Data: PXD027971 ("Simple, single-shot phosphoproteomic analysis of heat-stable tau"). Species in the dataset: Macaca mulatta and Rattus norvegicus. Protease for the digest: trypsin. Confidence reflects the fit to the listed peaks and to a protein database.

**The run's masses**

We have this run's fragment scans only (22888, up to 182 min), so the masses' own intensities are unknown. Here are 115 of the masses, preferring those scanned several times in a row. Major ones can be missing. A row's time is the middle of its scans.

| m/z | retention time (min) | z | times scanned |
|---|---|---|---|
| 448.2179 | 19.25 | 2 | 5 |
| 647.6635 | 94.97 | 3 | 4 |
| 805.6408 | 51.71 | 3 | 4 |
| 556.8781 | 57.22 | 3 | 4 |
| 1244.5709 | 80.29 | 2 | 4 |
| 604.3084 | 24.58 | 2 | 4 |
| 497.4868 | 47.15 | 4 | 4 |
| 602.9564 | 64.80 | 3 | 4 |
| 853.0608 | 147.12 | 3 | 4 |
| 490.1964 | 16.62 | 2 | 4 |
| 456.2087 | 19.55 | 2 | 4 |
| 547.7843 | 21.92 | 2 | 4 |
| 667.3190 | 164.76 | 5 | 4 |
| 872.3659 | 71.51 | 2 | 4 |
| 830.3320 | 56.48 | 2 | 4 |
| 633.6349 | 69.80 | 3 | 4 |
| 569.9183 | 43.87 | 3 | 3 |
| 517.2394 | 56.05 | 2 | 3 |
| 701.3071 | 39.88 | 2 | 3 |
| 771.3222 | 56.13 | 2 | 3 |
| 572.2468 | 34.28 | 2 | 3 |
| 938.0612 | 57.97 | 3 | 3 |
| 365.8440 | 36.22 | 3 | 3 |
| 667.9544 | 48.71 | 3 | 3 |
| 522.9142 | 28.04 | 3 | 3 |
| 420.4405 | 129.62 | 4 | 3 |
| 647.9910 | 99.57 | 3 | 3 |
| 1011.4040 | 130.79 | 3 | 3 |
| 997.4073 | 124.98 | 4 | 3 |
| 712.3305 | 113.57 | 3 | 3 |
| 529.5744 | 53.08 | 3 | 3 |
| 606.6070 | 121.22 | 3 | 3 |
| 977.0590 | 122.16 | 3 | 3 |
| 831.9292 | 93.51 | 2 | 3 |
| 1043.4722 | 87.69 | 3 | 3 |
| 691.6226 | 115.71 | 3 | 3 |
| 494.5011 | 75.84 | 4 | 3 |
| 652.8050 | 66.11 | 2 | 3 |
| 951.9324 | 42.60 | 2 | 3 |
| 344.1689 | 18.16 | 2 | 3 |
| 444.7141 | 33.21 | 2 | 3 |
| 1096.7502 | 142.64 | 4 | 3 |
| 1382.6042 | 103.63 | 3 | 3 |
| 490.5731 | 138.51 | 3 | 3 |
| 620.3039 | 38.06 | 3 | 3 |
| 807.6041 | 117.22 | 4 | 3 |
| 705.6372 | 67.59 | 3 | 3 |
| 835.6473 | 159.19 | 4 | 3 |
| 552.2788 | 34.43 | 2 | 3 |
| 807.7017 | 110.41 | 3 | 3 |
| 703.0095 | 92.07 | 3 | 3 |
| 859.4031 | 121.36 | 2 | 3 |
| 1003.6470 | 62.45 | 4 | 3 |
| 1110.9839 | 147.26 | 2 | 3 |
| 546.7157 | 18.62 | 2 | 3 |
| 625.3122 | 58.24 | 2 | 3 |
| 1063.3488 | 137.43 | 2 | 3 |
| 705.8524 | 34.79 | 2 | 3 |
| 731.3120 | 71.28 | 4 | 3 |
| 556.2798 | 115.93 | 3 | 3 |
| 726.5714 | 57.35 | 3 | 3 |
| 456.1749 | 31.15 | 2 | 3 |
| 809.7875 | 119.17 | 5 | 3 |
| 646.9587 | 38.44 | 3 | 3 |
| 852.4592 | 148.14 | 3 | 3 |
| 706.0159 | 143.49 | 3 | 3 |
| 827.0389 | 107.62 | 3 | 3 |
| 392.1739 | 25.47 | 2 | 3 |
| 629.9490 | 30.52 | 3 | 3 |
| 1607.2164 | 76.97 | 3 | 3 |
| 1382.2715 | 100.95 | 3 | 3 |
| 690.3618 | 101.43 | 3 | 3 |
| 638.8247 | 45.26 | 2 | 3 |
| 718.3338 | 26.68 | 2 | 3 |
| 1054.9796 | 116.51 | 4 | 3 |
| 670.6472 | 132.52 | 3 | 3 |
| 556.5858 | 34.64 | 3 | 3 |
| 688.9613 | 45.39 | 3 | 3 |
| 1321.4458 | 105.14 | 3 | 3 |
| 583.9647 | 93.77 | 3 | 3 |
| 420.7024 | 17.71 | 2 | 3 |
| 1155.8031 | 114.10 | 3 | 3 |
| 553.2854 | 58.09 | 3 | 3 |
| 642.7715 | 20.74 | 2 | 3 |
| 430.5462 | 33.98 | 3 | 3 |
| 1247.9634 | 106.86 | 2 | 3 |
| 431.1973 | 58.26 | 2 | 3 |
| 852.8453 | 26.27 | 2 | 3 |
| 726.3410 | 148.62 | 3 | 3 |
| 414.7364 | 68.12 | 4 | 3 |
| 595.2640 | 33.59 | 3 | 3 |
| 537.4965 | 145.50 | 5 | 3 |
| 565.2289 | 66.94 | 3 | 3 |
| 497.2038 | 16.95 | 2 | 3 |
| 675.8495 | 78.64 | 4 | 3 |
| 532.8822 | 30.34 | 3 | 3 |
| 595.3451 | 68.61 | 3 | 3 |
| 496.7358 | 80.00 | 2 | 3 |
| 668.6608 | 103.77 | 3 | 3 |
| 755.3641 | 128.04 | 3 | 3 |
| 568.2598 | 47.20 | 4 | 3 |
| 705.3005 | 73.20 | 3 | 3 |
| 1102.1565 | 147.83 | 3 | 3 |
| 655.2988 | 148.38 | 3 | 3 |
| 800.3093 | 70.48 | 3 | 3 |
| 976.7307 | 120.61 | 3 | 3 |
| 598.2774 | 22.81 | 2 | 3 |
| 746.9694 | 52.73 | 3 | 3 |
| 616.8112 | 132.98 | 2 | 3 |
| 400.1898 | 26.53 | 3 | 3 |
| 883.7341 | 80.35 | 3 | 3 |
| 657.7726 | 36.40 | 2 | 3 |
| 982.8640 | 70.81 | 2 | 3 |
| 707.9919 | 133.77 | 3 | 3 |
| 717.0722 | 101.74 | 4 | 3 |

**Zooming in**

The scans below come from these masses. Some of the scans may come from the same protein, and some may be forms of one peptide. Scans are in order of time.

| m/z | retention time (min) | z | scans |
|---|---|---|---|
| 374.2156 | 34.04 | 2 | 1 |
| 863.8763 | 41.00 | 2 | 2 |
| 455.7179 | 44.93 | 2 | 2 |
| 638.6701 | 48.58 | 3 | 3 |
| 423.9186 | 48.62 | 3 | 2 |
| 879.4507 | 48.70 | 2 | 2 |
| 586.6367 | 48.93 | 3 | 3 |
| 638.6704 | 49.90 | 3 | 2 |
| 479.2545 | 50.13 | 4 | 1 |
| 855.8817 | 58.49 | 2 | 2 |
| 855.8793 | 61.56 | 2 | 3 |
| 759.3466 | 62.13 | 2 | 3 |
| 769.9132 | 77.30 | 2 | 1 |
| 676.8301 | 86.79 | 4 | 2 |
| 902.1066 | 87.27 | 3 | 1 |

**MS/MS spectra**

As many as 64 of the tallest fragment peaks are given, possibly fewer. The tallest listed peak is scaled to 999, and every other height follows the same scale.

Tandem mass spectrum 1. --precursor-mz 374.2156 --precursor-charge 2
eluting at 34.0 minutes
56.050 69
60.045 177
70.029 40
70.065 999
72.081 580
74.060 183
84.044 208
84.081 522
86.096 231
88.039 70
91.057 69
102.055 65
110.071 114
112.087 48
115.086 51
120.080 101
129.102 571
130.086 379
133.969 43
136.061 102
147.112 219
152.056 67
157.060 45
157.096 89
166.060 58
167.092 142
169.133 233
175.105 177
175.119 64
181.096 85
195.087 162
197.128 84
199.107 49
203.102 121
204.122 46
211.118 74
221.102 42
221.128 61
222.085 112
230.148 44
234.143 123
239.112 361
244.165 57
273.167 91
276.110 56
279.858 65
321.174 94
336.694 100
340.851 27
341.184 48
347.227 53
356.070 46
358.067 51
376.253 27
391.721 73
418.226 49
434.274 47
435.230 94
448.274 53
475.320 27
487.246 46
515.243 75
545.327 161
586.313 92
What each peak is:
m/z 147.112: y1
m/z 234.143: y2
m/z 347.227: y3
m/z 448.274: y4
m/z 545.327: y5
m/z 273.167: y5²⁺
m/z 203.102: b2
m/z 129.102: y1-H2O
m/z 130.086: y1-NH3
m/z 74.060: a1
m/z 175.105: a2
m/z 60.045: immonium S
m/z 70.065: immonium P
m/z 84.081: immonium K-NH3
m/z 86.096: immonium L/I
Proposed sequence: TTPTISK [99%]
From: Microtubule-associated protein 4 (Map4, Q5M7W5, Rattus norvegicus)

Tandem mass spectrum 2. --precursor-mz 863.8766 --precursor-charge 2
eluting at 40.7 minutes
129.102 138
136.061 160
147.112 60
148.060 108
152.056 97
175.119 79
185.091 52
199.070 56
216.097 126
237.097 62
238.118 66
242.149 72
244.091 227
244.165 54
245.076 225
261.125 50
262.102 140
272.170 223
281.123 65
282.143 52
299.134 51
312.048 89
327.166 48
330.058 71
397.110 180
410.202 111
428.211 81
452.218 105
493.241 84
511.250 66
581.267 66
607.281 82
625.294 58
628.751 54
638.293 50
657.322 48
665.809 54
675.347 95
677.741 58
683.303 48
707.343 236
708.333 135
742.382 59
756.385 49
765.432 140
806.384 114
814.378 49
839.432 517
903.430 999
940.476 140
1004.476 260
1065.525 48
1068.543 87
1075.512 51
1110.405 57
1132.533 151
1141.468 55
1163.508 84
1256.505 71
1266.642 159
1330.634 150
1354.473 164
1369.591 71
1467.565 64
What each peak is:
m/z 175.119: y1
m/z 581.267: y5
m/z 638.293: y6
m/z 806.384: y8
m/z 903.430: y9
m/z 452.218: y9²⁺
m/z 1004.476: y10
m/z 1075.512: y11
m/z 1132.533: y12
m/z 1330.634: y14
m/z 216.097: b2
m/z 397.110: b3
m/z 742.382: y8-CH4SO
m/z 839.432: y9-CH4SO
m/z 940.476: y10-CH4SO
m/z 1068.543: y12-CH4SO
m/z 1266.642: y14-CH4SO
m/z 707.343: y15-H3PO4²⁺
m/z 199.070: b2-NH3
m/z 299.134: b3-H3PO4
m/z 625.294: b7-H3PO4
m/z 327.166: internal PTGA
m/z 428.211: internal PTGAT
Proposed sequence: NTT(+79.97)PTGATPPAGM(+15.99)ASTR [99%]
From: Microtubule-associated protein 4 (Map4, Q5M7W5, Rattus norvegicus)

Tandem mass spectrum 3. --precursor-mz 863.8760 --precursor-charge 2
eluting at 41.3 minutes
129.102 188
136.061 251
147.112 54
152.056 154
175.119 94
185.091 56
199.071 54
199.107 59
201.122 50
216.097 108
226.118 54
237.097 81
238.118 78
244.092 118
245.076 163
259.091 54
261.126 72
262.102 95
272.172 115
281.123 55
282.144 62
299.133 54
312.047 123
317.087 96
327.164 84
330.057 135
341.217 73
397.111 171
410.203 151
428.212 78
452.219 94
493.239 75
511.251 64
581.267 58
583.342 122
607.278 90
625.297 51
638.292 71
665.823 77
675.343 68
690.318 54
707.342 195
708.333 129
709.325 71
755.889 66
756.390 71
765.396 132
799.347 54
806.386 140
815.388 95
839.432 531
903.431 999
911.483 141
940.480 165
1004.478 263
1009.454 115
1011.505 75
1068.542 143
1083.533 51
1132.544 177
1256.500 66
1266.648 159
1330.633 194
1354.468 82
The same precursor as scan 2. Recurring here: that scan's y5, y6, y8, y9, y9²⁺, y10, y12 and y14.
What each peak is:
m/z 175.119: y1
m/z 581.267: y5
m/z 638.292: y6
m/z 709.325: y7
m/z 806.386: y8
m/z 903.431: y9
m/z 452.219: y9²⁺
m/z 1004.478: y10
m/z 1132.544: y12
m/z 1330.633: y14
m/z 665.823: y14²⁺
m/z 216.097: b2
m/z 397.111: b3
m/z 839.432: y9-CH4SO
m/z 940.480: y10-CH4SO
m/z 1068.542: y12-CH4SO
m/z 707.342: y15-H3PO4²⁺
m/z 199.071: b2-NH3
m/z 299.133: b3-H3PO4
m/z 625.297: b7-H3PO4
m/z 226.118: internal PAG
m/z 327.164: internal PTGA
m/z 428.212: internal PTGAT
Proposed sequence: NTT(+79.97)PTGATPPAGM(+15.99)ASTR [99%]
From: Microtubule-associated protein 4 (Map4, Q5M7W5, Rattus norvegicus)

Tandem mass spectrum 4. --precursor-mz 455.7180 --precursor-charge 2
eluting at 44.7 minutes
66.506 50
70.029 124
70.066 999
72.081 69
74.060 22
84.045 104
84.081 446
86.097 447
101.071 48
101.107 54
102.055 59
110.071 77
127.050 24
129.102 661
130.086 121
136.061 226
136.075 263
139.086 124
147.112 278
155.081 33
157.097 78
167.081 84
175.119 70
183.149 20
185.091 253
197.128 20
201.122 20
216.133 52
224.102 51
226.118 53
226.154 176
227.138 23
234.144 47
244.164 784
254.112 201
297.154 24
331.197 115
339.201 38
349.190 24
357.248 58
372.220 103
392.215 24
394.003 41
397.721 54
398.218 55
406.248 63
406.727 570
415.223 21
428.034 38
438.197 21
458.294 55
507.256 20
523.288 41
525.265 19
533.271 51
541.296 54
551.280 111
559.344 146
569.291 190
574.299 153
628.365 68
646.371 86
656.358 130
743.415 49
What each peak is:
m/z 147.112: y1
m/z 244.164: y2
m/z 357.248: y3
m/z 458.294: y4
m/z 559.344: y5
m/z 646.371: y6
m/z 372.220: y7²⁺
m/z 129.102: y1-H2O
m/z 130.086: y1-NH3
m/z 226.154: y2-H2O
m/z 227.138: y2-NH3
m/z 628.365: y6-H2O
m/z 167.081: b2-H3PO4
m/z 254.112: b3-H3PO4
m/z 569.291: b6-H3PO4
m/z 406.727: prec-H3PO4²⁺
m/z 157.097: internal PS-CO
m/z 185.091: internal PS
m/z 70.066: immonium P
m/z 74.060: immonium T
m/z 84.081: immonium K-NH3
m/z 86.097: immonium L/I
m/z 101.107: immonium K
Proposed sequence: S(+79.97)PSTTLPK [99%]
From: Microtubule-associated protein 4 (Map4, Q5M7W5, Rattus norvegicus)

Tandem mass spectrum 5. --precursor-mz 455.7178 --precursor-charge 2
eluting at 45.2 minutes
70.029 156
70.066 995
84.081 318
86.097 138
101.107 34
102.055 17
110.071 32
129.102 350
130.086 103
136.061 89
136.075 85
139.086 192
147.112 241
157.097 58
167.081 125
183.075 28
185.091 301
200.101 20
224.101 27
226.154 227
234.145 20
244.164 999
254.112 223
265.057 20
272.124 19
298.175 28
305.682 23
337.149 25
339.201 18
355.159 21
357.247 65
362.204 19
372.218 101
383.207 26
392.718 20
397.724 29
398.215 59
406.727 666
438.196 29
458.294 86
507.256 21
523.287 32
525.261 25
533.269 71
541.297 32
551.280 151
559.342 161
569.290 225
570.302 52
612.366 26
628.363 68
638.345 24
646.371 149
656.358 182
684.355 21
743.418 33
Same precursor as scan 4. Recurring here: scan 4's y1, y2, y3, y4, y5, y6 and y7²⁺.
What each peak is:
m/z 147.112: y1
m/z 244.164: y2
m/z 357.247: y3
m/z 458.294: y4
m/z 559.342: y5
m/z 646.371: y6
m/z 743.418: y7
m/z 372.218: y7²⁺
m/z 265.057: b2
m/z 129.102: y1-H2O
m/z 130.086: y1-NH3
m/z 226.154: y2-H2O
m/z 628.363: y6-H2O
m/z 167.081: b2-H3PO4
m/z 254.112: b3-H3PO4
m/z 355.159: b4-H3PO4
m/z 569.290: b6-H3PO4
m/z 406.727: prec-H3PO4²⁺
m/z 157.097: internal PS-CO
m/z 185.091: internal PS
m/z 70.066: immonium P
m/z 84.081: immonium K-NH3
m/z 86.097: immonium L/I
m/z 101.107: immonium K
Proposed sequence: S(+79.97)PSTTLPK [99%]
From: Microtubule-associated protein 4 (Map4, Q5M7W5, Rattus norvegicus)

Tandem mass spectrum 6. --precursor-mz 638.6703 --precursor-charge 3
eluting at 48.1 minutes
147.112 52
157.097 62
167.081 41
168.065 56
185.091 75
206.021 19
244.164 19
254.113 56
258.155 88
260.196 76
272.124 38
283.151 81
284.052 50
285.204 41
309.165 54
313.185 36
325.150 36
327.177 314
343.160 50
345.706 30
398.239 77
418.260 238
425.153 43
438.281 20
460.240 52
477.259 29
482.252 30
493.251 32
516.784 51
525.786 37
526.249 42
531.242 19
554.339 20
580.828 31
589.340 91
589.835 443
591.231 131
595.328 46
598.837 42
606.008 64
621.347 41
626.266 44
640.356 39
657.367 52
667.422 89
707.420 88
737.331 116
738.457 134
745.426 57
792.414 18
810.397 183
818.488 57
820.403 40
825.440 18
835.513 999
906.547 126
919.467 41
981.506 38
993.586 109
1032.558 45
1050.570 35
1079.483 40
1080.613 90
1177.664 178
What each peak is:
m/z 147.112: y1
m/z 244.164: y2
m/z 398.239: y4
m/z 554.339: y5
m/z 667.422: y6
m/z 738.457: y7
m/z 835.513: y8
m/z 418.260: y8²⁺
m/z 906.547: y9
m/z 993.586: y10
m/z 1080.613: y11
m/z 1177.664: y12
m/z 589.340: y12²⁺
m/z 745.426: y15²⁺
m/z 258.155: b2
m/z 425.153: b3
m/z 737.331: b6
m/z 1079.483: b10
m/z 818.488: y8-NH3
m/z 580.828: y12-NH3²⁺
m/z 820.403: y16-NH3²⁺
m/z 327.177: b3-H3PO4
m/z 591.231: b5-H2O
m/z 981.506: b10-H3PO4
m/z 531.242: b10-H2O²⁺
m/z 606.008: prec-H3PO4³⁺
m/z 157.097: internal PS-CO
m/z 167.081: internal PS-H2O
m/z 185.091: internal PS
m/z 254.113: internal PSS-H2O
m/z 272.124: internal PSS
m/z 313.185: internal PSK
m/z 343.160: internal PSSA
m/z 438.281: internal PALR
Proposed sequence: RTS(+79.97)PSKPSSAPALRPGPK [98%]
From: Microtubule-associated protein 4 (Map4, Q5M7W5, Rattus norvegicus)

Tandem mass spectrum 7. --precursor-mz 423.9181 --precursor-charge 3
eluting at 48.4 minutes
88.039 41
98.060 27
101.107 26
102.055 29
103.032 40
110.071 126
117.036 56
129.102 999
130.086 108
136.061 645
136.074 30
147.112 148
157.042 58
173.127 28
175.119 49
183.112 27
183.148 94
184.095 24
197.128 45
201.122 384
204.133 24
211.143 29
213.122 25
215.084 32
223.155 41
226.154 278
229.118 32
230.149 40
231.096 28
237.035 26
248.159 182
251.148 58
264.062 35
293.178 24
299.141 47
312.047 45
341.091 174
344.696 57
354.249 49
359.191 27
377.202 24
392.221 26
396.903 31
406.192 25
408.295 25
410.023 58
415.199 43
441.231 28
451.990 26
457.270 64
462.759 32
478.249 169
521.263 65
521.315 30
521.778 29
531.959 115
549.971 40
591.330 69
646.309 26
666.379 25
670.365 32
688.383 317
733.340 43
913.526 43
What each peak is:
m/z 147.112: y1
m/z 248.159: y2
m/z 377.202: y3
m/z 478.249: y4
m/z 591.330: y5
m/z 688.383: y6
m/z 344.696: y6²⁺
m/z 913.526: y8
m/z 457.270: y8²⁺
m/z 521.315: y9²⁺
m/z 229.118: b2
m/z 129.102: y1-H2O
m/z 130.086: y1-NH3
m/z 230.149: y2-H2O
m/z 359.191: y3-H2O
m/z 670.365: y6-H2O
m/z 88.039: a1
m/z 201.122: a2
m/z 354.249: internal KPK
m/z 441.231: internal PITE
m/z 666.379: internal PKPITE
m/z 101.107: immonium K
m/z 102.055: immonium E
Proposed sequence: DLKPKPITETK [99%]
From: Microtubule-associated protein 4 (Map4, Q5M7W5, Rattus norvegicus)

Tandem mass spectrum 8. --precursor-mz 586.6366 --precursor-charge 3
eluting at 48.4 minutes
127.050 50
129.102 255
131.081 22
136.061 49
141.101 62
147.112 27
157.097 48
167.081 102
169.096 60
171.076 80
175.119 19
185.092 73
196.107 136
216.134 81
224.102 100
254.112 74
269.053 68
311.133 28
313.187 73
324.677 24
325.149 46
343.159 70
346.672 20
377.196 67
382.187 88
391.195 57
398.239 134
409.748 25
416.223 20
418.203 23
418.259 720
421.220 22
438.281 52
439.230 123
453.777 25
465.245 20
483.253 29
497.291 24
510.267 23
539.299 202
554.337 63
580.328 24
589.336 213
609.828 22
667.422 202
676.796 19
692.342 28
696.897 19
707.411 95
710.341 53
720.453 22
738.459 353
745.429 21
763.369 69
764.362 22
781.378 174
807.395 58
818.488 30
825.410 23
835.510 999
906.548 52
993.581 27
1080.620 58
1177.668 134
Relative to scan 6, this peptide measures about 156.10 Da lighter. Shared peaks include scan 6's y8, y8²⁺, y9, y10, y11, y12, y12²⁺ and y15²⁺. Moved by the same mass: scan 6's b3 to 269.053 (b2 here).
What each peak is:
m/z 147.112: y1
m/z 398.239: y4
m/z 554.337: y5
m/z 667.422: y6
m/z 738.459: y7
m/z 835.510: y8
m/z 418.259: y8²⁺
m/z 906.548: y9
m/z 453.777: y9²⁺
m/z 993.581: y10
m/z 497.291: y10²⁺
m/z 1080.620: y11
m/z 1177.668: y12
m/z 589.336: y12²⁺
m/z 696.897: y14²⁺
m/z 745.429: y15²⁺
m/z 269.053: b2
m/z 129.102: y1-H2O
m/z 818.488: y8-NH3
m/z 409.748: y8-NH3²⁺
m/z 580.328: y12-H2O²⁺
m/z 171.076: b2-H3PO4
m/z 483.253: b5-H3PO4
m/z 825.410: b9-H3PO4
m/z 141.101: internal AP-CO
m/z 157.097: internal PS-CO
m/z 167.081: internal PS-H2O
m/z 169.096: internal AP
m/z 185.092: internal PS
m/z 216.134: internal SK
m/z 313.187: internal PSK
m/z 343.159: internal PSSA
m/z 438.281: internal PALR
Proposed sequence: TS(+79.97)PSKPSSAPALRPGPK [90%] / T(+79.97)SPSKPSSAPALRPGPK [5%]
The peaks do not settle the modification site.
From: Microtubule-associated protein 4 (Map4, Q5M7W5, Rattus norvegicus)

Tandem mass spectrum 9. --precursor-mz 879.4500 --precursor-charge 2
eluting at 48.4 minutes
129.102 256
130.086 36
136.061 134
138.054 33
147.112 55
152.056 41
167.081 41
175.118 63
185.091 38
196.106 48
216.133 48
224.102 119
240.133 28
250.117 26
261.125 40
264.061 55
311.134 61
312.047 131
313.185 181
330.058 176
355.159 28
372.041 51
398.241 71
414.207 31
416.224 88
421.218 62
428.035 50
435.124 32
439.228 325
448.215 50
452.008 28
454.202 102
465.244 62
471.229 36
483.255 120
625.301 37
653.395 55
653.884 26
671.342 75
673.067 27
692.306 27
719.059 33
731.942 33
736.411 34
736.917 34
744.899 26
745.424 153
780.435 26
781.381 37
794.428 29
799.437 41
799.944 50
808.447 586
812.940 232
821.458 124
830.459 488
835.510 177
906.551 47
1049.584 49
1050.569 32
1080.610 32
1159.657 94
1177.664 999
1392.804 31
The same neutral mass as scan 8, in a different charge state and at about the same time. Shared peaks include that scan's y1, y4, y8, y9, y11, y12 and y15²⁺.
What each peak is:
m/z 147.112: y1
m/z 398.241: y4
m/z 835.510: y8
m/z 906.551: y9
m/z 1080.610: y11
m/z 1177.664: y12
m/z 745.424: y15²⁺
m/z 129.102: y1-H2O
m/z 130.086: y1-NH3
m/z 1159.657: y12-H2O
m/z 736.917: y15-NH3²⁺
m/z 355.159: b4-H3PO4
m/z 435.124: b4-H2O
m/z 483.255: b5-H3PO4
m/z 830.459: prec-H3PO4²⁺
m/z 240.133: internal APA
m/z 313.185: internal PSK
Proposed sequence: TS(+79.97)PSKPSSAPALRPGPK [60%] / T(+79.97)SPSKPSSAPALRPGPK [40%]
The peaks do not settle the modification site.
From: Microtubule-associated protein 4 (Map4, Q5M7W5, Rattus norvegicus)

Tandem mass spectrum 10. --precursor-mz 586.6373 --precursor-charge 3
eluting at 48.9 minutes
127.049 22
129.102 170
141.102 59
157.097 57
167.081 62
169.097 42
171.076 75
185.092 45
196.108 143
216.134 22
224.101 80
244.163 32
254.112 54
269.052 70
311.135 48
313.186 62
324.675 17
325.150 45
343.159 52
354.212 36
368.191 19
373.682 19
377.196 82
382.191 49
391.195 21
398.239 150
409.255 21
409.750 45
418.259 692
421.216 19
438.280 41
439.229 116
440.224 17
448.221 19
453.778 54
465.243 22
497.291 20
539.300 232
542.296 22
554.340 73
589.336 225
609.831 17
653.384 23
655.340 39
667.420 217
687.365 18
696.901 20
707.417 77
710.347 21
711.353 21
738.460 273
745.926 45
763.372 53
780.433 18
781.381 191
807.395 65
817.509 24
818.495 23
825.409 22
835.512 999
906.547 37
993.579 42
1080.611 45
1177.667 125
Same precursor as scan 8. Recurring here: scan 8's y9, y9²⁺, y10, y10²⁺, y11, y12, y12²⁺ and y14²⁺.
What each peak is:
m/z 244.163: y2
m/z 398.239: y4
m/z 554.340: y5
m/z 667.420: y6
m/z 738.460: y7
m/z 835.512: y8
m/z 418.259: y8²⁺
m/z 906.547: y9
m/z 453.778: y9²⁺
m/z 993.579: y10
m/z 497.291: y10²⁺
m/z 1080.611: y11
m/z 1177.667: y12
m/z 589.336: y12²⁺
m/z 653.384: y13²⁺
m/z 696.901: y14²⁺
m/z 269.052: b2
m/z 129.102: y1-H2O
m/z 818.495: y8-NH3
m/z 409.750: y8-NH3²⁺
m/z 171.076: b2-H3PO4
m/z 825.409: b9-H3PO4
m/z 141.102: internal AP-CO
m/z 157.097: internal PS-CO
m/z 167.081: internal PS-H2O
m/z 169.097: internal AP
m/z 185.092: internal PS
m/z 216.134: internal SK
m/z 313.186: internal PSK
m/z 343.159: internal PSSA
m/z 438.280: internal PALR
Proposed sequence: TS(+79.97)PSKPSSAPALRPGPK [90%] / T(+79.97)SPSKPSSAPALRPGPK [5%]
The peaks do not settle the modification site.
From: Microtubule-associated protein 4 (Map4, Q5M7W5, Rattus norvegicus)

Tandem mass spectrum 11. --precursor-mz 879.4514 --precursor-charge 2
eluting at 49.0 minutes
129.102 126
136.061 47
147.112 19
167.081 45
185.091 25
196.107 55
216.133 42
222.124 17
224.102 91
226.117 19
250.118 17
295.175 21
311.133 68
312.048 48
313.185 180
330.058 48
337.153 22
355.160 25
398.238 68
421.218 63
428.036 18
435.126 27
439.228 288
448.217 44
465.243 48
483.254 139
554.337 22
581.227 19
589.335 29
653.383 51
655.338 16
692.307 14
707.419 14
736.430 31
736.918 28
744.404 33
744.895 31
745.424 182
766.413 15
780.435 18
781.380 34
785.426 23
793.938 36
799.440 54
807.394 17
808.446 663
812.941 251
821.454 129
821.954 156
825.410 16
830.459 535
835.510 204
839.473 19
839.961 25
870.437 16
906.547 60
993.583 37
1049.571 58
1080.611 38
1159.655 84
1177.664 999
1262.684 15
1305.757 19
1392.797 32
The same neutral mass as scan 8, at another charge. Shared peaks include that scan's y5, y8, y9, y10, y11, y12, y12²⁺ and y15²⁺.
What each peak is:
m/z 147.112: y1
m/z 398.238: y4
m/z 554.337: y5
m/z 835.510: y8
m/z 906.547: y9
m/z 993.583: y10
m/z 1080.611: y11
m/z 1177.664: y12
m/z 589.335: y12²⁺
m/z 1305.757: y13
m/z 653.383: y13²⁺
m/z 1392.797: y14
m/z 745.424: y15²⁺
m/z 581.227: b5
m/z 129.102: y1-H2O
m/z 1159.655: y12-H2O
m/z 736.918: y15-NH3²⁺
m/z 355.160: b4-H3PO4
m/z 435.126: b4-H2O
m/z 483.254: b5-H3PO4
m/z 825.410: b9-H3PO4
m/z 1262.684: b13-H3PO4
m/z 830.459: prec-H3PO4²⁺
m/z 870.437: prec-H2O²⁺
m/z 167.081: internal PS-H2O
m/z 185.091: internal PS
m/z 216.133: internal SK
m/z 295.175: internal PSK-H2O
m/z 313.185: internal PSK
Proposed sequence: TS(+79.97)PSKPSSAPALRPGPK [60%] / T(+79.97)SPSKPSSAPALRPGPK [35%]
The peaks do not settle the modification site.
From: Microtubule-associated protein 4 (Map4, Q5M7W5, Rattus norvegicus)

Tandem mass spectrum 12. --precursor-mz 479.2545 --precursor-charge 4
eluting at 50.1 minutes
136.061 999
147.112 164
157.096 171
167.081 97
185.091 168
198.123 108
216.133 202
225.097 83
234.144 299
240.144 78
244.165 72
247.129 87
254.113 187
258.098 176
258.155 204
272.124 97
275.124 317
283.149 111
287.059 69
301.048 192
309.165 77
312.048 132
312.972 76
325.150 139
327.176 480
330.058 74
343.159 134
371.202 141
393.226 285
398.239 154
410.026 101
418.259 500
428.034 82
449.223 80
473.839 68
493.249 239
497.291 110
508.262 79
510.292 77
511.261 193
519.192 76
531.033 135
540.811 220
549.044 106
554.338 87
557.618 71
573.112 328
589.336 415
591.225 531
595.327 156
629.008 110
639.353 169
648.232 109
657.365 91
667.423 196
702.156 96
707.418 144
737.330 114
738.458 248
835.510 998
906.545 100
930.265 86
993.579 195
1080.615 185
The same neutral mass as scan 6, in a different charge state, but 2 min later. The peaks in common include scan 6's y6, y7, y8, y8²⁺, y9, y10, y11 and y12²⁺.
What each peak is:
m/z 147.112: y1
m/z 244.165: y2
m/z 398.239: y4
m/z 554.338: y5
m/z 667.423: y6
m/z 738.458: y7
m/z 835.510: y8
m/z 418.259: y8²⁺
m/z 906.545: y9
m/z 993.579: y10
m/z 497.291: y10²⁺
m/z 1080.615: y11
m/z 540.811: y11²⁺
m/z 589.336: y12²⁺
m/z 393.226: y12³⁺
m/z 258.155: b2
m/z 737.330: b6
m/z 557.618: b16³⁺
m/z 240.144: b2-H2O
m/z 327.176: b3-H3PO4
m/z 511.261: b5-H3PO4
m/z 591.225: b5-H2O
m/z 639.353: b6-H3PO4
m/z 157.096: internal PS-CO
m/z 167.081: internal PS-H2O
m/z 185.091: internal PS
m/z 198.123: internal SK-H2O
m/z 216.133: internal SK
m/z 254.113: internal PSS-H2O
m/z 272.124: internal PSS
m/z 343.159: internal PSSA
Proposed sequence: RTS(+79.97)PSKPSSAPALRPGPK [95%]
From: Microtubule-associated protein 4 (Map4, Q5M7W5, Rattus norvegicus)

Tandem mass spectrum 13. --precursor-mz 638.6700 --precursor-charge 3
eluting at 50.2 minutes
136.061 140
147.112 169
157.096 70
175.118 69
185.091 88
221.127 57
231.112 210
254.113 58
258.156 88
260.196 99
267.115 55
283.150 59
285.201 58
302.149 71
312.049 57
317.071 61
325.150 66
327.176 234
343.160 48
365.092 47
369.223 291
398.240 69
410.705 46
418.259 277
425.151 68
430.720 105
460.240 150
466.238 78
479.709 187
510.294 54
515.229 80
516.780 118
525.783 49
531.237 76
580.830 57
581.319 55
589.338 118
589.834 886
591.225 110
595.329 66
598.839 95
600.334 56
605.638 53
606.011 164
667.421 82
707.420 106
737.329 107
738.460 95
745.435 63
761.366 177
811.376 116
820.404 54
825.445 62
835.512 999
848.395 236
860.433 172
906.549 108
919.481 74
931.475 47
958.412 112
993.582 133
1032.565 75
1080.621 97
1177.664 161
The same neutral mass as scan 12, in a different charge state and at about the same time. The peaks in common include that scan's y6, y7, y8, y8²⁺, y9, y10, y11 and y12²⁺.
What each peak is:
m/z 147.112: y1
m/z 398.240: y4
m/z 667.421: y6
m/z 738.460: y7
m/z 835.512: y8
m/z 418.259: y8²⁺
m/z 906.549: y9
m/z 993.582: y10
m/z 1080.621: y11
m/z 1177.664: y12
m/z 589.338: y12²⁺
m/z 745.435: y15²⁺
m/z 258.156: b2
m/z 425.151: b3
m/z 737.329: b6
m/z 580.830: y12-NH3²⁺
m/z 820.404: y16-NH3²⁺
m/z 327.176: b3-H3PO4
m/z 591.225: b5-H2O
m/z 531.237: b10-H2O²⁺
m/z 606.011: prec-H3PO4³⁺
m/z 157.096: internal PS-CO
m/z 185.091: internal PS
m/z 343.160: internal PSSA
Proposed sequence: RTS(+79.97)PSKPSSAPALRPGPK [98%]
From: Microtubule-associated protein 4 (Map4, Q5M7W5, Rattus norvegicus)

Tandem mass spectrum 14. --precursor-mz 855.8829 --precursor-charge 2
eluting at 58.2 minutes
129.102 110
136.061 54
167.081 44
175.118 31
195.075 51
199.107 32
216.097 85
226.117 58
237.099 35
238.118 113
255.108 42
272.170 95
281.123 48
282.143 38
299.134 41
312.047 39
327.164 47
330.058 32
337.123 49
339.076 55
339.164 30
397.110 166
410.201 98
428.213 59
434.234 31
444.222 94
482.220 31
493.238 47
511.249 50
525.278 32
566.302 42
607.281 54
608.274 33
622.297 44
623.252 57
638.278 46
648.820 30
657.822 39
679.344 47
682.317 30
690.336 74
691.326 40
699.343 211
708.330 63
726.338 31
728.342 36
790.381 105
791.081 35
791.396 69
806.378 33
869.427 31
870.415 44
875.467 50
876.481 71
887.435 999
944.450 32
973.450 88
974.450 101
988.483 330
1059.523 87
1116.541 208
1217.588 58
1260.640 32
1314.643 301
Relative to scan 3, this peptide measures about 15.99 Da lighter. The peaks in common include that scan's b2, b3 and y1. Moved by the same mass, divided by the ion's charge: scan 3's y6 to 622.297, y9 to 887.435, y9²⁺ to 444.222, y10 to 988.483, y12 to 1116.541.
What each peak is:
m/z 175.118: y1
m/z 434.234: y4
m/z 622.297: y6
m/z 790.381: y8
m/z 887.435: y9
m/z 444.222: y9²⁺
m/z 988.483: y10
m/z 1059.523: y11
m/z 1116.541: y12
m/z 1217.588: y13
m/z 1314.643: y14
m/z 657.822: y14²⁺
m/z 216.097: b2
m/z 397.110: b3
m/z 869.427: y9-H2O
m/z 870.415: y9-NH3
m/z 648.820: y14-H2O²⁺
m/z 699.343: y15-H3PO4²⁺
m/z 299.134: b3-H3PO4
m/z 726.338: b8-H3PO4
m/z 199.107: internal PT
m/z 226.117: internal PAG
m/z 327.164: internal PTGA
m/z 428.213: internal PTGAT
Proposed sequence: NTT(+79.97)PTGATPPAGMASTR [99%]
From: Microtubule-associated protein 4 (Map4, Q5M7W5, Rattus norvegicus)

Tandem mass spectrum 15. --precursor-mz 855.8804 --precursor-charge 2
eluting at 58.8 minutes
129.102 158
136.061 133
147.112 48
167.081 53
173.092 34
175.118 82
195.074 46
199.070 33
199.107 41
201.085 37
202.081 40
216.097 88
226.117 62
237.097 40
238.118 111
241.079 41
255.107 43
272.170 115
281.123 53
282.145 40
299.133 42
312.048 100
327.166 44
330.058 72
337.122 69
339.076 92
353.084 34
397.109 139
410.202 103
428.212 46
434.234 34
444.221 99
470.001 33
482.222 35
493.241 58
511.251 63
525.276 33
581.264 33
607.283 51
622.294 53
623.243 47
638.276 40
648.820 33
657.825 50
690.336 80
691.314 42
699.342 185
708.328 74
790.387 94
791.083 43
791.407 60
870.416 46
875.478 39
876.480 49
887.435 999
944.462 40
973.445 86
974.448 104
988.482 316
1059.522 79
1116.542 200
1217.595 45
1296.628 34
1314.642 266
Same precursor as scan 14. The peaks in common include scan 14's y9, y9²⁺, y10, y11, y12, y13, y14 and y14²⁺.
What each peak is:
m/z 175.118: y1
m/z 434.234: y4
m/z 622.294: y6
m/z 790.387: y8
m/z 887.435: y9
m/z 444.221: y9²⁺
m/z 988.482: y10
m/z 1059.522: y11
m/z 1116.542: y12
m/z 1217.595: y13
m/z 1314.642: y14
m/z 657.825: y14²⁺
m/z 216.097: b2
m/z 397.109: b3
m/z 870.416: y9-NH3
m/z 1296.628: y14-H2O
m/z 648.820: y14-H2O²⁺
m/z 699.342: y15-H3PO4²⁺
m/z 199.070: b2-NH3
m/z 299.133: b3-H3PO4
m/z 173.092: internal AT
m/z 199.107: internal PT
m/z 226.117: internal PAG
m/z 327.166: internal PTGA
m/z 428.212: internal PTGAT
Proposed sequence: NTT(+79.97)PTGATPPAGMASTR [99%]
From: Microtubule-associated protein 4 (Map4, Q5M7W5, Rattus norvegicus)

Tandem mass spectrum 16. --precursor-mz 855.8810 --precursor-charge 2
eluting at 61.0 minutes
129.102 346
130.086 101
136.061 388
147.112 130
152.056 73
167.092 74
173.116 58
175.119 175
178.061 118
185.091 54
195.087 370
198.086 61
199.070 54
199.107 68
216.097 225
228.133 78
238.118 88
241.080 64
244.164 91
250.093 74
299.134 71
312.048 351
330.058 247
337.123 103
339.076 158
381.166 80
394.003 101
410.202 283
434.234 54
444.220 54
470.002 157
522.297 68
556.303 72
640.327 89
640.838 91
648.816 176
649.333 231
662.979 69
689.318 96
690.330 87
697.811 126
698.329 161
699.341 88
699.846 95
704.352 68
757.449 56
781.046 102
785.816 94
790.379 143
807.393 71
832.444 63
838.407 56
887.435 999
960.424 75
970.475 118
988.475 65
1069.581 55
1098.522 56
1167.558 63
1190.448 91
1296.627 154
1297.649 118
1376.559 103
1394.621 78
Same precursor as scan 15, but 2 min later. A modification may sit on another residue here, which would move the fragments between the two sites. The peaks in common include that scan's b2, y1, y4, y8, y9 and y9²⁺.
What each peak is:
m/z 175.119: y1
m/z 434.234: y4
m/z 790.379: y8
m/z 887.435: y9
m/z 444.220: y9²⁺
m/z 1394.621: y14
m/z 697.811: y14²⁺
m/z 216.097: b2
m/z 970.475: y10-H3PO4
m/z 1098.522: y12-H3PO4
m/z 1296.627: y14-H3PO4
m/z 648.816: y14-H3PO4²⁺
m/z 699.341: y15-H3PO4²⁺
m/z 198.086: b2-H2O
m/z 199.070: b2-NH3
m/z 299.134: b3-H2O
m/z 699.846: y15-H3PO4²⁺ 13C
Proposed sequence: NTTPTGAT(+79.97)PPAGMASTR [85%] / NTTPT(+79.97)GATPPAGMASTR [15%]
The peaks do not settle the modification site.
From: Microtubule-associated protein 4 (Map4, Q5M7W5, Rattus norvegicus)

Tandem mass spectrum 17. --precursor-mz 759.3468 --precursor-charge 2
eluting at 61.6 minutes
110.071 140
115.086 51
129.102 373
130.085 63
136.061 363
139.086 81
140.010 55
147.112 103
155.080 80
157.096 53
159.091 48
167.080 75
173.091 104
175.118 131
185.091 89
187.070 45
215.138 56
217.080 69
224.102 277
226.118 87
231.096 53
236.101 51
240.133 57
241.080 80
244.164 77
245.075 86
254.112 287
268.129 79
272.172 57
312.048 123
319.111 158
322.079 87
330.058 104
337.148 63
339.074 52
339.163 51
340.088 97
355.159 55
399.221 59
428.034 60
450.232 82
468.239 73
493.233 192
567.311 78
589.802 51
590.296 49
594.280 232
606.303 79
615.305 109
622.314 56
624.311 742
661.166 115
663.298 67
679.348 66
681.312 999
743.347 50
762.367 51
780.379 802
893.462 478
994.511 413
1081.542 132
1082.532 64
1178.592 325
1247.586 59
What each peak is:
m/z 175.118: y1
m/z 493.233: y5
m/z 594.280: y6
m/z 681.312: y7
m/z 780.379: y8
m/z 893.462: y9
m/z 994.511: y10
m/z 1081.542: y11
m/z 1178.592: y12
m/z 589.802: y12²⁺
m/z 173.091: b2
m/z 340.088: b3
m/z 663.298: y7-H2O
m/z 762.367: y8-H2O
m/z 624.311: y13-H3PO4²⁺
m/z 155.080: b2-H2O
m/z 322.079: b3-H2O
m/z 339.163: b4-H3PO4
m/z 157.096: internal PS-CO
m/z 167.080: internal PS-H2O
m/z 185.091: internal PS
m/z 215.138: internal TL
m/z 399.221: internal PSTL
Proposed sequence: ATS(+79.97)PSTLVSTGSSSR [99%]
From: Microtubule-associated protein 4 (Map4, Q5M7W5, Rattus norvegicus)

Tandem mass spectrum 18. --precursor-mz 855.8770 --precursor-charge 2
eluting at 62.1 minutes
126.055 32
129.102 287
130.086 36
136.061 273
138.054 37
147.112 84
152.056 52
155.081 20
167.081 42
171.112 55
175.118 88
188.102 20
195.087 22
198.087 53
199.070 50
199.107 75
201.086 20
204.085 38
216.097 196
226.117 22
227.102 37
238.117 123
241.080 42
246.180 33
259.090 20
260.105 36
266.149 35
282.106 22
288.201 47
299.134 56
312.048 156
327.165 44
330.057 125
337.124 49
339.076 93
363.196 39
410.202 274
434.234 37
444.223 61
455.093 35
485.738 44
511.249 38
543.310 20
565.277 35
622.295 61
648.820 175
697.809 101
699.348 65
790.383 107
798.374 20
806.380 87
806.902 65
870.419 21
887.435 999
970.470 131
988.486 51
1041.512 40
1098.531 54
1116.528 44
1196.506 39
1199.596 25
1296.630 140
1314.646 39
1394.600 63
The same precursor as scan 15, but 3 min later. A modification may sit on another residue here, which would move the fragments between the two sites. Recurring here: that scan's b2, y1, y4, y6, y8, y9 and y9²⁺.
What each peak is:
m/z 175.118: y1
m/z 363.196: y3
m/z 434.234: y4
m/z 565.277: y5
m/z 622.295: y6
m/z 790.383: y8
m/z 887.435: y9
m/z 444.223: y9²⁺
m/z 1196.506: y12
m/z 1394.600: y14
m/z 697.809: y14²⁺
m/z 216.097: b2
m/z 870.419: y9-NH3
m/z 970.470: y10-H3PO4
m/z 485.738: y10-H3PO4²⁺
m/z 1041.512: y11-H3PO4
m/z 1098.531: y12-H3PO4
m/z 1296.630: y14-H3PO4
m/z 648.820: y14-H3PO4²⁺
m/z 699.348: y15-H3PO4²⁺
m/z 198.087: b2-H2O
m/z 199.070: b2-NH3
m/z 299.134: b3-H2O
m/z 188.102: a2
m/z 171.112: internal TP-CO
m/z 199.107: internal TP
m/z 226.117: internal PAG
m/z 260.105: internal AGM
m/z 266.149: internal PPA
m/z 327.165: internal PTGA
Proposed sequence: NTTPTGAT(+79.97)PPAGMASTR [98%]
From: Microtubule-associated protein 4 (Map4, Q5M7W5, Rattus norvegicus)

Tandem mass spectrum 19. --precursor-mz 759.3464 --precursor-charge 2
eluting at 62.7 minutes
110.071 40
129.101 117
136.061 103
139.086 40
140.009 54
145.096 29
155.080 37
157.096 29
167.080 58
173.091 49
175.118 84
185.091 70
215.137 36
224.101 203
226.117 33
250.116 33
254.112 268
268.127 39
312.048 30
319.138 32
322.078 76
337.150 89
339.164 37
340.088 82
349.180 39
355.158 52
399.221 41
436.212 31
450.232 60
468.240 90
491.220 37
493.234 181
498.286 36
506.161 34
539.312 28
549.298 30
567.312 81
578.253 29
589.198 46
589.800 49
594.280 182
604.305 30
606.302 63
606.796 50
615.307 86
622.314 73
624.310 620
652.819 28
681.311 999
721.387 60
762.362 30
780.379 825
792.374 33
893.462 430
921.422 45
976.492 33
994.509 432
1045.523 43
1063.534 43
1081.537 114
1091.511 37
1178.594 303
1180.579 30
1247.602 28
The same precursor as scan 17. The peaks in common include that scan's y6, y7, y8, y9, y10, y11, y12 and y12²⁺.
What each peak is:
m/z 175.118: y1
m/z 349.180: y3
m/z 436.212: y4
m/z 493.234: y5
m/z 594.280: y6
m/z 681.311: y7
m/z 780.379: y8
m/z 893.462: y9
m/z 994.509: y10
m/z 1081.537: y11
m/z 1178.594: y12
m/z 589.800: y12²⁺
m/z 173.091: b2
m/z 340.088: b3
m/z 762.362: y8-H2O
m/z 976.492: y10-H2O
m/z 1063.534: y11-H2O
m/z 1247.602: y13-H3PO4
m/z 624.310: y13-H3PO4²⁺
m/z 155.080: b2-H2O
m/z 322.078: b3-H2O
m/z 339.164: b4-H3PO4
m/z 506.161: b5-H2O
m/z 145.096: a2
m/z 157.096: internal PS-CO
m/z 167.080: internal PS-H2O
m/z 185.091: internal PS
m/z 215.137: internal TL
m/z 399.221: internal PSTL
m/z 498.286: internal PSTLV
Proposed sequence: ATS(+79.97)PSTLVSTGSSSR [99%]
From: Microtubule-associated protein 4 (Map4, Q5M7W5, Rattus norvegicus)

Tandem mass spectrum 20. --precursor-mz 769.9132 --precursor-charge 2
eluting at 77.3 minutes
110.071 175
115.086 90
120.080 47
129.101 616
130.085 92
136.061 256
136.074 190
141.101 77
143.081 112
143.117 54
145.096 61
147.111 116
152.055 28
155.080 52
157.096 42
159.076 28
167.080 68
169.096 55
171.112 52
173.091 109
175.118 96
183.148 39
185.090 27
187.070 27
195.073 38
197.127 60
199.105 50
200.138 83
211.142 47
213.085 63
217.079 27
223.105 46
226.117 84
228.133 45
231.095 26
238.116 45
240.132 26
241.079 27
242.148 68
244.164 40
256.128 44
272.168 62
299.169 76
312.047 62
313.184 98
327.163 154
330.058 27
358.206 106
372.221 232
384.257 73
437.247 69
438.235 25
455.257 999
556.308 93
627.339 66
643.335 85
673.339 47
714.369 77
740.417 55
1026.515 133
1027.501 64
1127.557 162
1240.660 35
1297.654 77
What each peak is:
m/z 147.111: y1
m/z 358.206: y3
m/z 455.257: y4
m/z 556.308: y5
m/z 627.339: y6
m/z 740.417: y7
m/z 1026.515: y10
m/z 1127.557: y11
m/z 1297.654: y13
m/z 143.081: b2
m/z 242.148: b3
m/z 299.169: b4
m/z 129.101: y1-H2O
m/z 130.085: y1-NH3
m/z 437.247: y4-H2O
m/z 438.235: y4-NH3
m/z 115.086: a2
m/z 228.133: internal AVG
Proposed sequence: AAVGLTGNDIATPPNK [99%]
From: Microtubule-associated protein 4 (Map4, Q5M7W5, Rattus norvegicus)

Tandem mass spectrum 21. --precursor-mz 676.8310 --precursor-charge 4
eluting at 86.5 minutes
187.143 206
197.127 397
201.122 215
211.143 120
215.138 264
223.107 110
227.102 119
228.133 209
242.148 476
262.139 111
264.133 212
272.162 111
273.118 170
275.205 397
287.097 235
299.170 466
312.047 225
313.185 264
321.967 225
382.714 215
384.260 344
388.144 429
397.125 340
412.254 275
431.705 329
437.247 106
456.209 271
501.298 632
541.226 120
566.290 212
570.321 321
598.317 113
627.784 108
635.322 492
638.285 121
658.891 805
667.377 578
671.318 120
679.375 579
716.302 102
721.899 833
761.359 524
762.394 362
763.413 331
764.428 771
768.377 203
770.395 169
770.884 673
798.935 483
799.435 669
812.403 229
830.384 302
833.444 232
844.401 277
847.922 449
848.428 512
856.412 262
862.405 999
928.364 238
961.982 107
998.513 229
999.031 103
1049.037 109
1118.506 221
What each peak is:
m/z 275.205: y2
m/z 501.298: y4
m/z 862.405: y7
m/z 431.705: y7²⁺
m/z 770.884: y13²⁺
m/z 242.148: b3
m/z 299.170: b4
m/z 412.254: b5
m/z 570.321: b7
m/z 667.377: y6-H3PO4
m/z 764.428: y7-H3PO4
m/z 382.714: y7-H3PO4²⁺
m/z 721.899: y13-H3PO4²⁺
m/z 812.403: y14-H3PO4²⁺
m/z 847.922: y15-H3PO4²⁺
m/z 961.982: y17-H3PO4²⁺
m/z 384.260: a5
m/z 187.143: internal LT-CO
m/z 197.127: internal LT-H2O
m/z 211.143: internal LP
m/z 215.138: internal LT
m/z 227.102: internal PE
m/z 228.133: internal AVG
m/z 273.118: internal TGN
m/z 287.097: internal GND
m/z 388.144: internal TGND
m/z 437.247: internal PPNK
m/z 566.290: internal PPNKE
m/z 679.375: internal PPNKEL
m/z 848.428: y15-H3PO4²⁺ 13C
Proposed sequence: AAVGLTGNDIAT(+79.97)PPNKELPPS(+79.97)PEKK [90%]
From: Microtubule-associated protein 4 (Map4, Q5M7W5, Rattus norvegicus)

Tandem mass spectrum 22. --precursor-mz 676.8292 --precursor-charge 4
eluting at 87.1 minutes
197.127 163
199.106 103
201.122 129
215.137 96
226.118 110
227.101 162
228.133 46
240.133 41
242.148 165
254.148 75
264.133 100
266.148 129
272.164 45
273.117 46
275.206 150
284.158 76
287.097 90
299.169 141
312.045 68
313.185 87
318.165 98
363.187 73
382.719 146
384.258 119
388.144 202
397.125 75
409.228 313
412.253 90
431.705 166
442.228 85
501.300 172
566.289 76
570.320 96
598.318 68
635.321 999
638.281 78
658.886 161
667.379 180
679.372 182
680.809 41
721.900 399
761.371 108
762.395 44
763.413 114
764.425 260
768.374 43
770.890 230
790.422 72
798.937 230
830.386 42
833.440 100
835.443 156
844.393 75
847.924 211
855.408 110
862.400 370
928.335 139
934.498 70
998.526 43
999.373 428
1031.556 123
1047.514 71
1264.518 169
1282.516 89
The same precursor as scan 21. Recurring here: scan 21's b4, b5, b7, y2, y4, y7, y7²⁺ and y13²⁺.
What each peak is:
m/z 275.206: y2
m/z 501.300: y4
m/z 862.400: y7
m/z 431.705: y7²⁺
m/z 770.890: y13²⁺
m/z 242.148: b3
m/z 299.169: b4
m/z 412.253: b5
m/z 570.320: b7
m/z 667.379: y6-H3PO4
m/z 764.425: y7-H3PO4
m/z 844.393: y7-H2O
m/z 382.719: y7-H3PO4²⁺
m/z 721.900: y13-H3PO4²⁺
m/z 847.924: y15-H3PO4²⁺
m/z 1047.514: y19-H3PO4²⁺
m/z 384.258: a5
m/z 228.133: internal AVG
m/z 273.117: internal TGN
m/z 287.097: internal GND
m/z 388.144: internal TGND
m/z 566.289: internal PPNKE
m/z 679.372: internal PPNKEL
Proposed sequence: AAVGLTGNDIAT(+79.97)PPNKELPPS(+79.97)PEKK [90%]
From: Microtubule-associated protein 4 (Map4, Q5M7W5, Rattus norvegicus)

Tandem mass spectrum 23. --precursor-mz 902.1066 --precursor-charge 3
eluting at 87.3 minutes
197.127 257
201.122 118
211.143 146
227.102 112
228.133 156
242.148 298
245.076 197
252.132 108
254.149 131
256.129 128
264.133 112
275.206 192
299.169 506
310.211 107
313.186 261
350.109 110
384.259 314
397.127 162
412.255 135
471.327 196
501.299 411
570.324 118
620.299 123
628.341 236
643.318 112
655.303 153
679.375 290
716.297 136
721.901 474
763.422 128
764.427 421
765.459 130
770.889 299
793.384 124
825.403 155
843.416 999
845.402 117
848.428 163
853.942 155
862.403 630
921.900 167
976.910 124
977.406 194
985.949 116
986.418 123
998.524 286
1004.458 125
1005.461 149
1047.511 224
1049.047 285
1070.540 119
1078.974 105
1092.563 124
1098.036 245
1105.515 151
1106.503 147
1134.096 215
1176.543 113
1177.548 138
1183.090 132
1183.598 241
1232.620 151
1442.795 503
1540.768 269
Same neutral mass as scan 21, at another charge. The peaks in common include scan 21's b3, b4, b5, b7, y2, y4, y7 and y13²⁺.
What each peak is:
m/z 275.206: y2
m/z 501.299: y4
m/z 862.403: y7
m/z 1232.620: y10
m/z 1540.768: y13
m/z 770.889: y13²⁺
m/z 242.148: b3
m/z 299.169: b4
m/z 412.255: b5
m/z 570.324: b7
m/z 764.427: y7-H3PO4
m/z 1442.795: y13-H3PO4
m/z 721.901: y13-H3PO4²⁺
m/z 1047.511: y19-H3PO4²⁺
m/z 1098.036: y20-H3PO4²⁺
m/z 1183.090: y22-H3PO4²⁺
m/z 384.259: a5
m/z 228.133: internal AVG
m/z 350.109: internal AT(+79.97)P
m/z 679.375: internal PPNKEL
m/z 716.297: internal PPS(+79.97)PEK
m/z 1183.598: y22-H3PO4²⁺ 13C
Proposed sequence: AAVGLTGNDIAT(+79.97)PPNKELPPS(+79.97)PEKK [85%]
From: Microtubule-associated protein 4 (Map4, Q5M7W5, Rattus norvegicus)

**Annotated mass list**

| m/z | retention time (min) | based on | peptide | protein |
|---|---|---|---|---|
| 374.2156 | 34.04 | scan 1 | TTPTISK | Map4 |
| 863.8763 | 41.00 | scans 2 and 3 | NTT(+79.97)PTGATPPAGM(+15.99)ASTR | Map4 |
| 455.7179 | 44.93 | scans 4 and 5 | S(+79.97)PSTTLPK | Map4 |
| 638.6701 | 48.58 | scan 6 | RTS(+79.97)PSKPSSAPALRPGPK | Map4 |
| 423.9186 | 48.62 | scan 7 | DLKPKPITETK | Map4 |
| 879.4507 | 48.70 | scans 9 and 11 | TS(+79.97)PSKPSSAPALRPGPK (site uncertain) | Map4 |
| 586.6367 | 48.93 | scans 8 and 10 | TS(+79.97)PSKPSSAPALRPGPK (site uncertain) | Map4 |
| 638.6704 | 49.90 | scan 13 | RTS(+79.97)PSKPSSAPALRPGPK | Map4 |
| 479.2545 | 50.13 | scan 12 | RTS(+79.97)PSKPSSAPALRPGPK | Map4 |
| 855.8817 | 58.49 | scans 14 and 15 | NTT(+79.97)PTGATPPAGMASTR | Map4 |
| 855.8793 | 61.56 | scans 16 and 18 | NTTPTGAT(+79.97)PPAGMASTR | Map4 |
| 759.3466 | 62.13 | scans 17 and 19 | ATS(+79.97)PSTLVSTGSSSR | Map4 |
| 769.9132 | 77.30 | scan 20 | AAVGLTGNDIATPPNK | Map4 |
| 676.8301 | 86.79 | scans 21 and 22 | AAVGLTGNDIAT(+79.97)PPNKELPPS(+79.97)PEKK | Map4 |
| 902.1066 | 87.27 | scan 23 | AAVGLTGNDIAT(+79.97)PPNKELPPS(+79.97)PEKK | Map4 |

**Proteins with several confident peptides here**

- Scans 1, 2, 3, 4, 5, 6, 7, 8, 9, 10, 11, 12, 13, 14, 15, 16, 17, 18, 19, 20, 21, 22 and 23: 9 peptides of Microtubule-associated protein 4 (Map4, Q5M7W5, Rattus norvegicus). These scans cover residues 648-672, 744-754, 759-806 and 846-862 of its 1057 residues.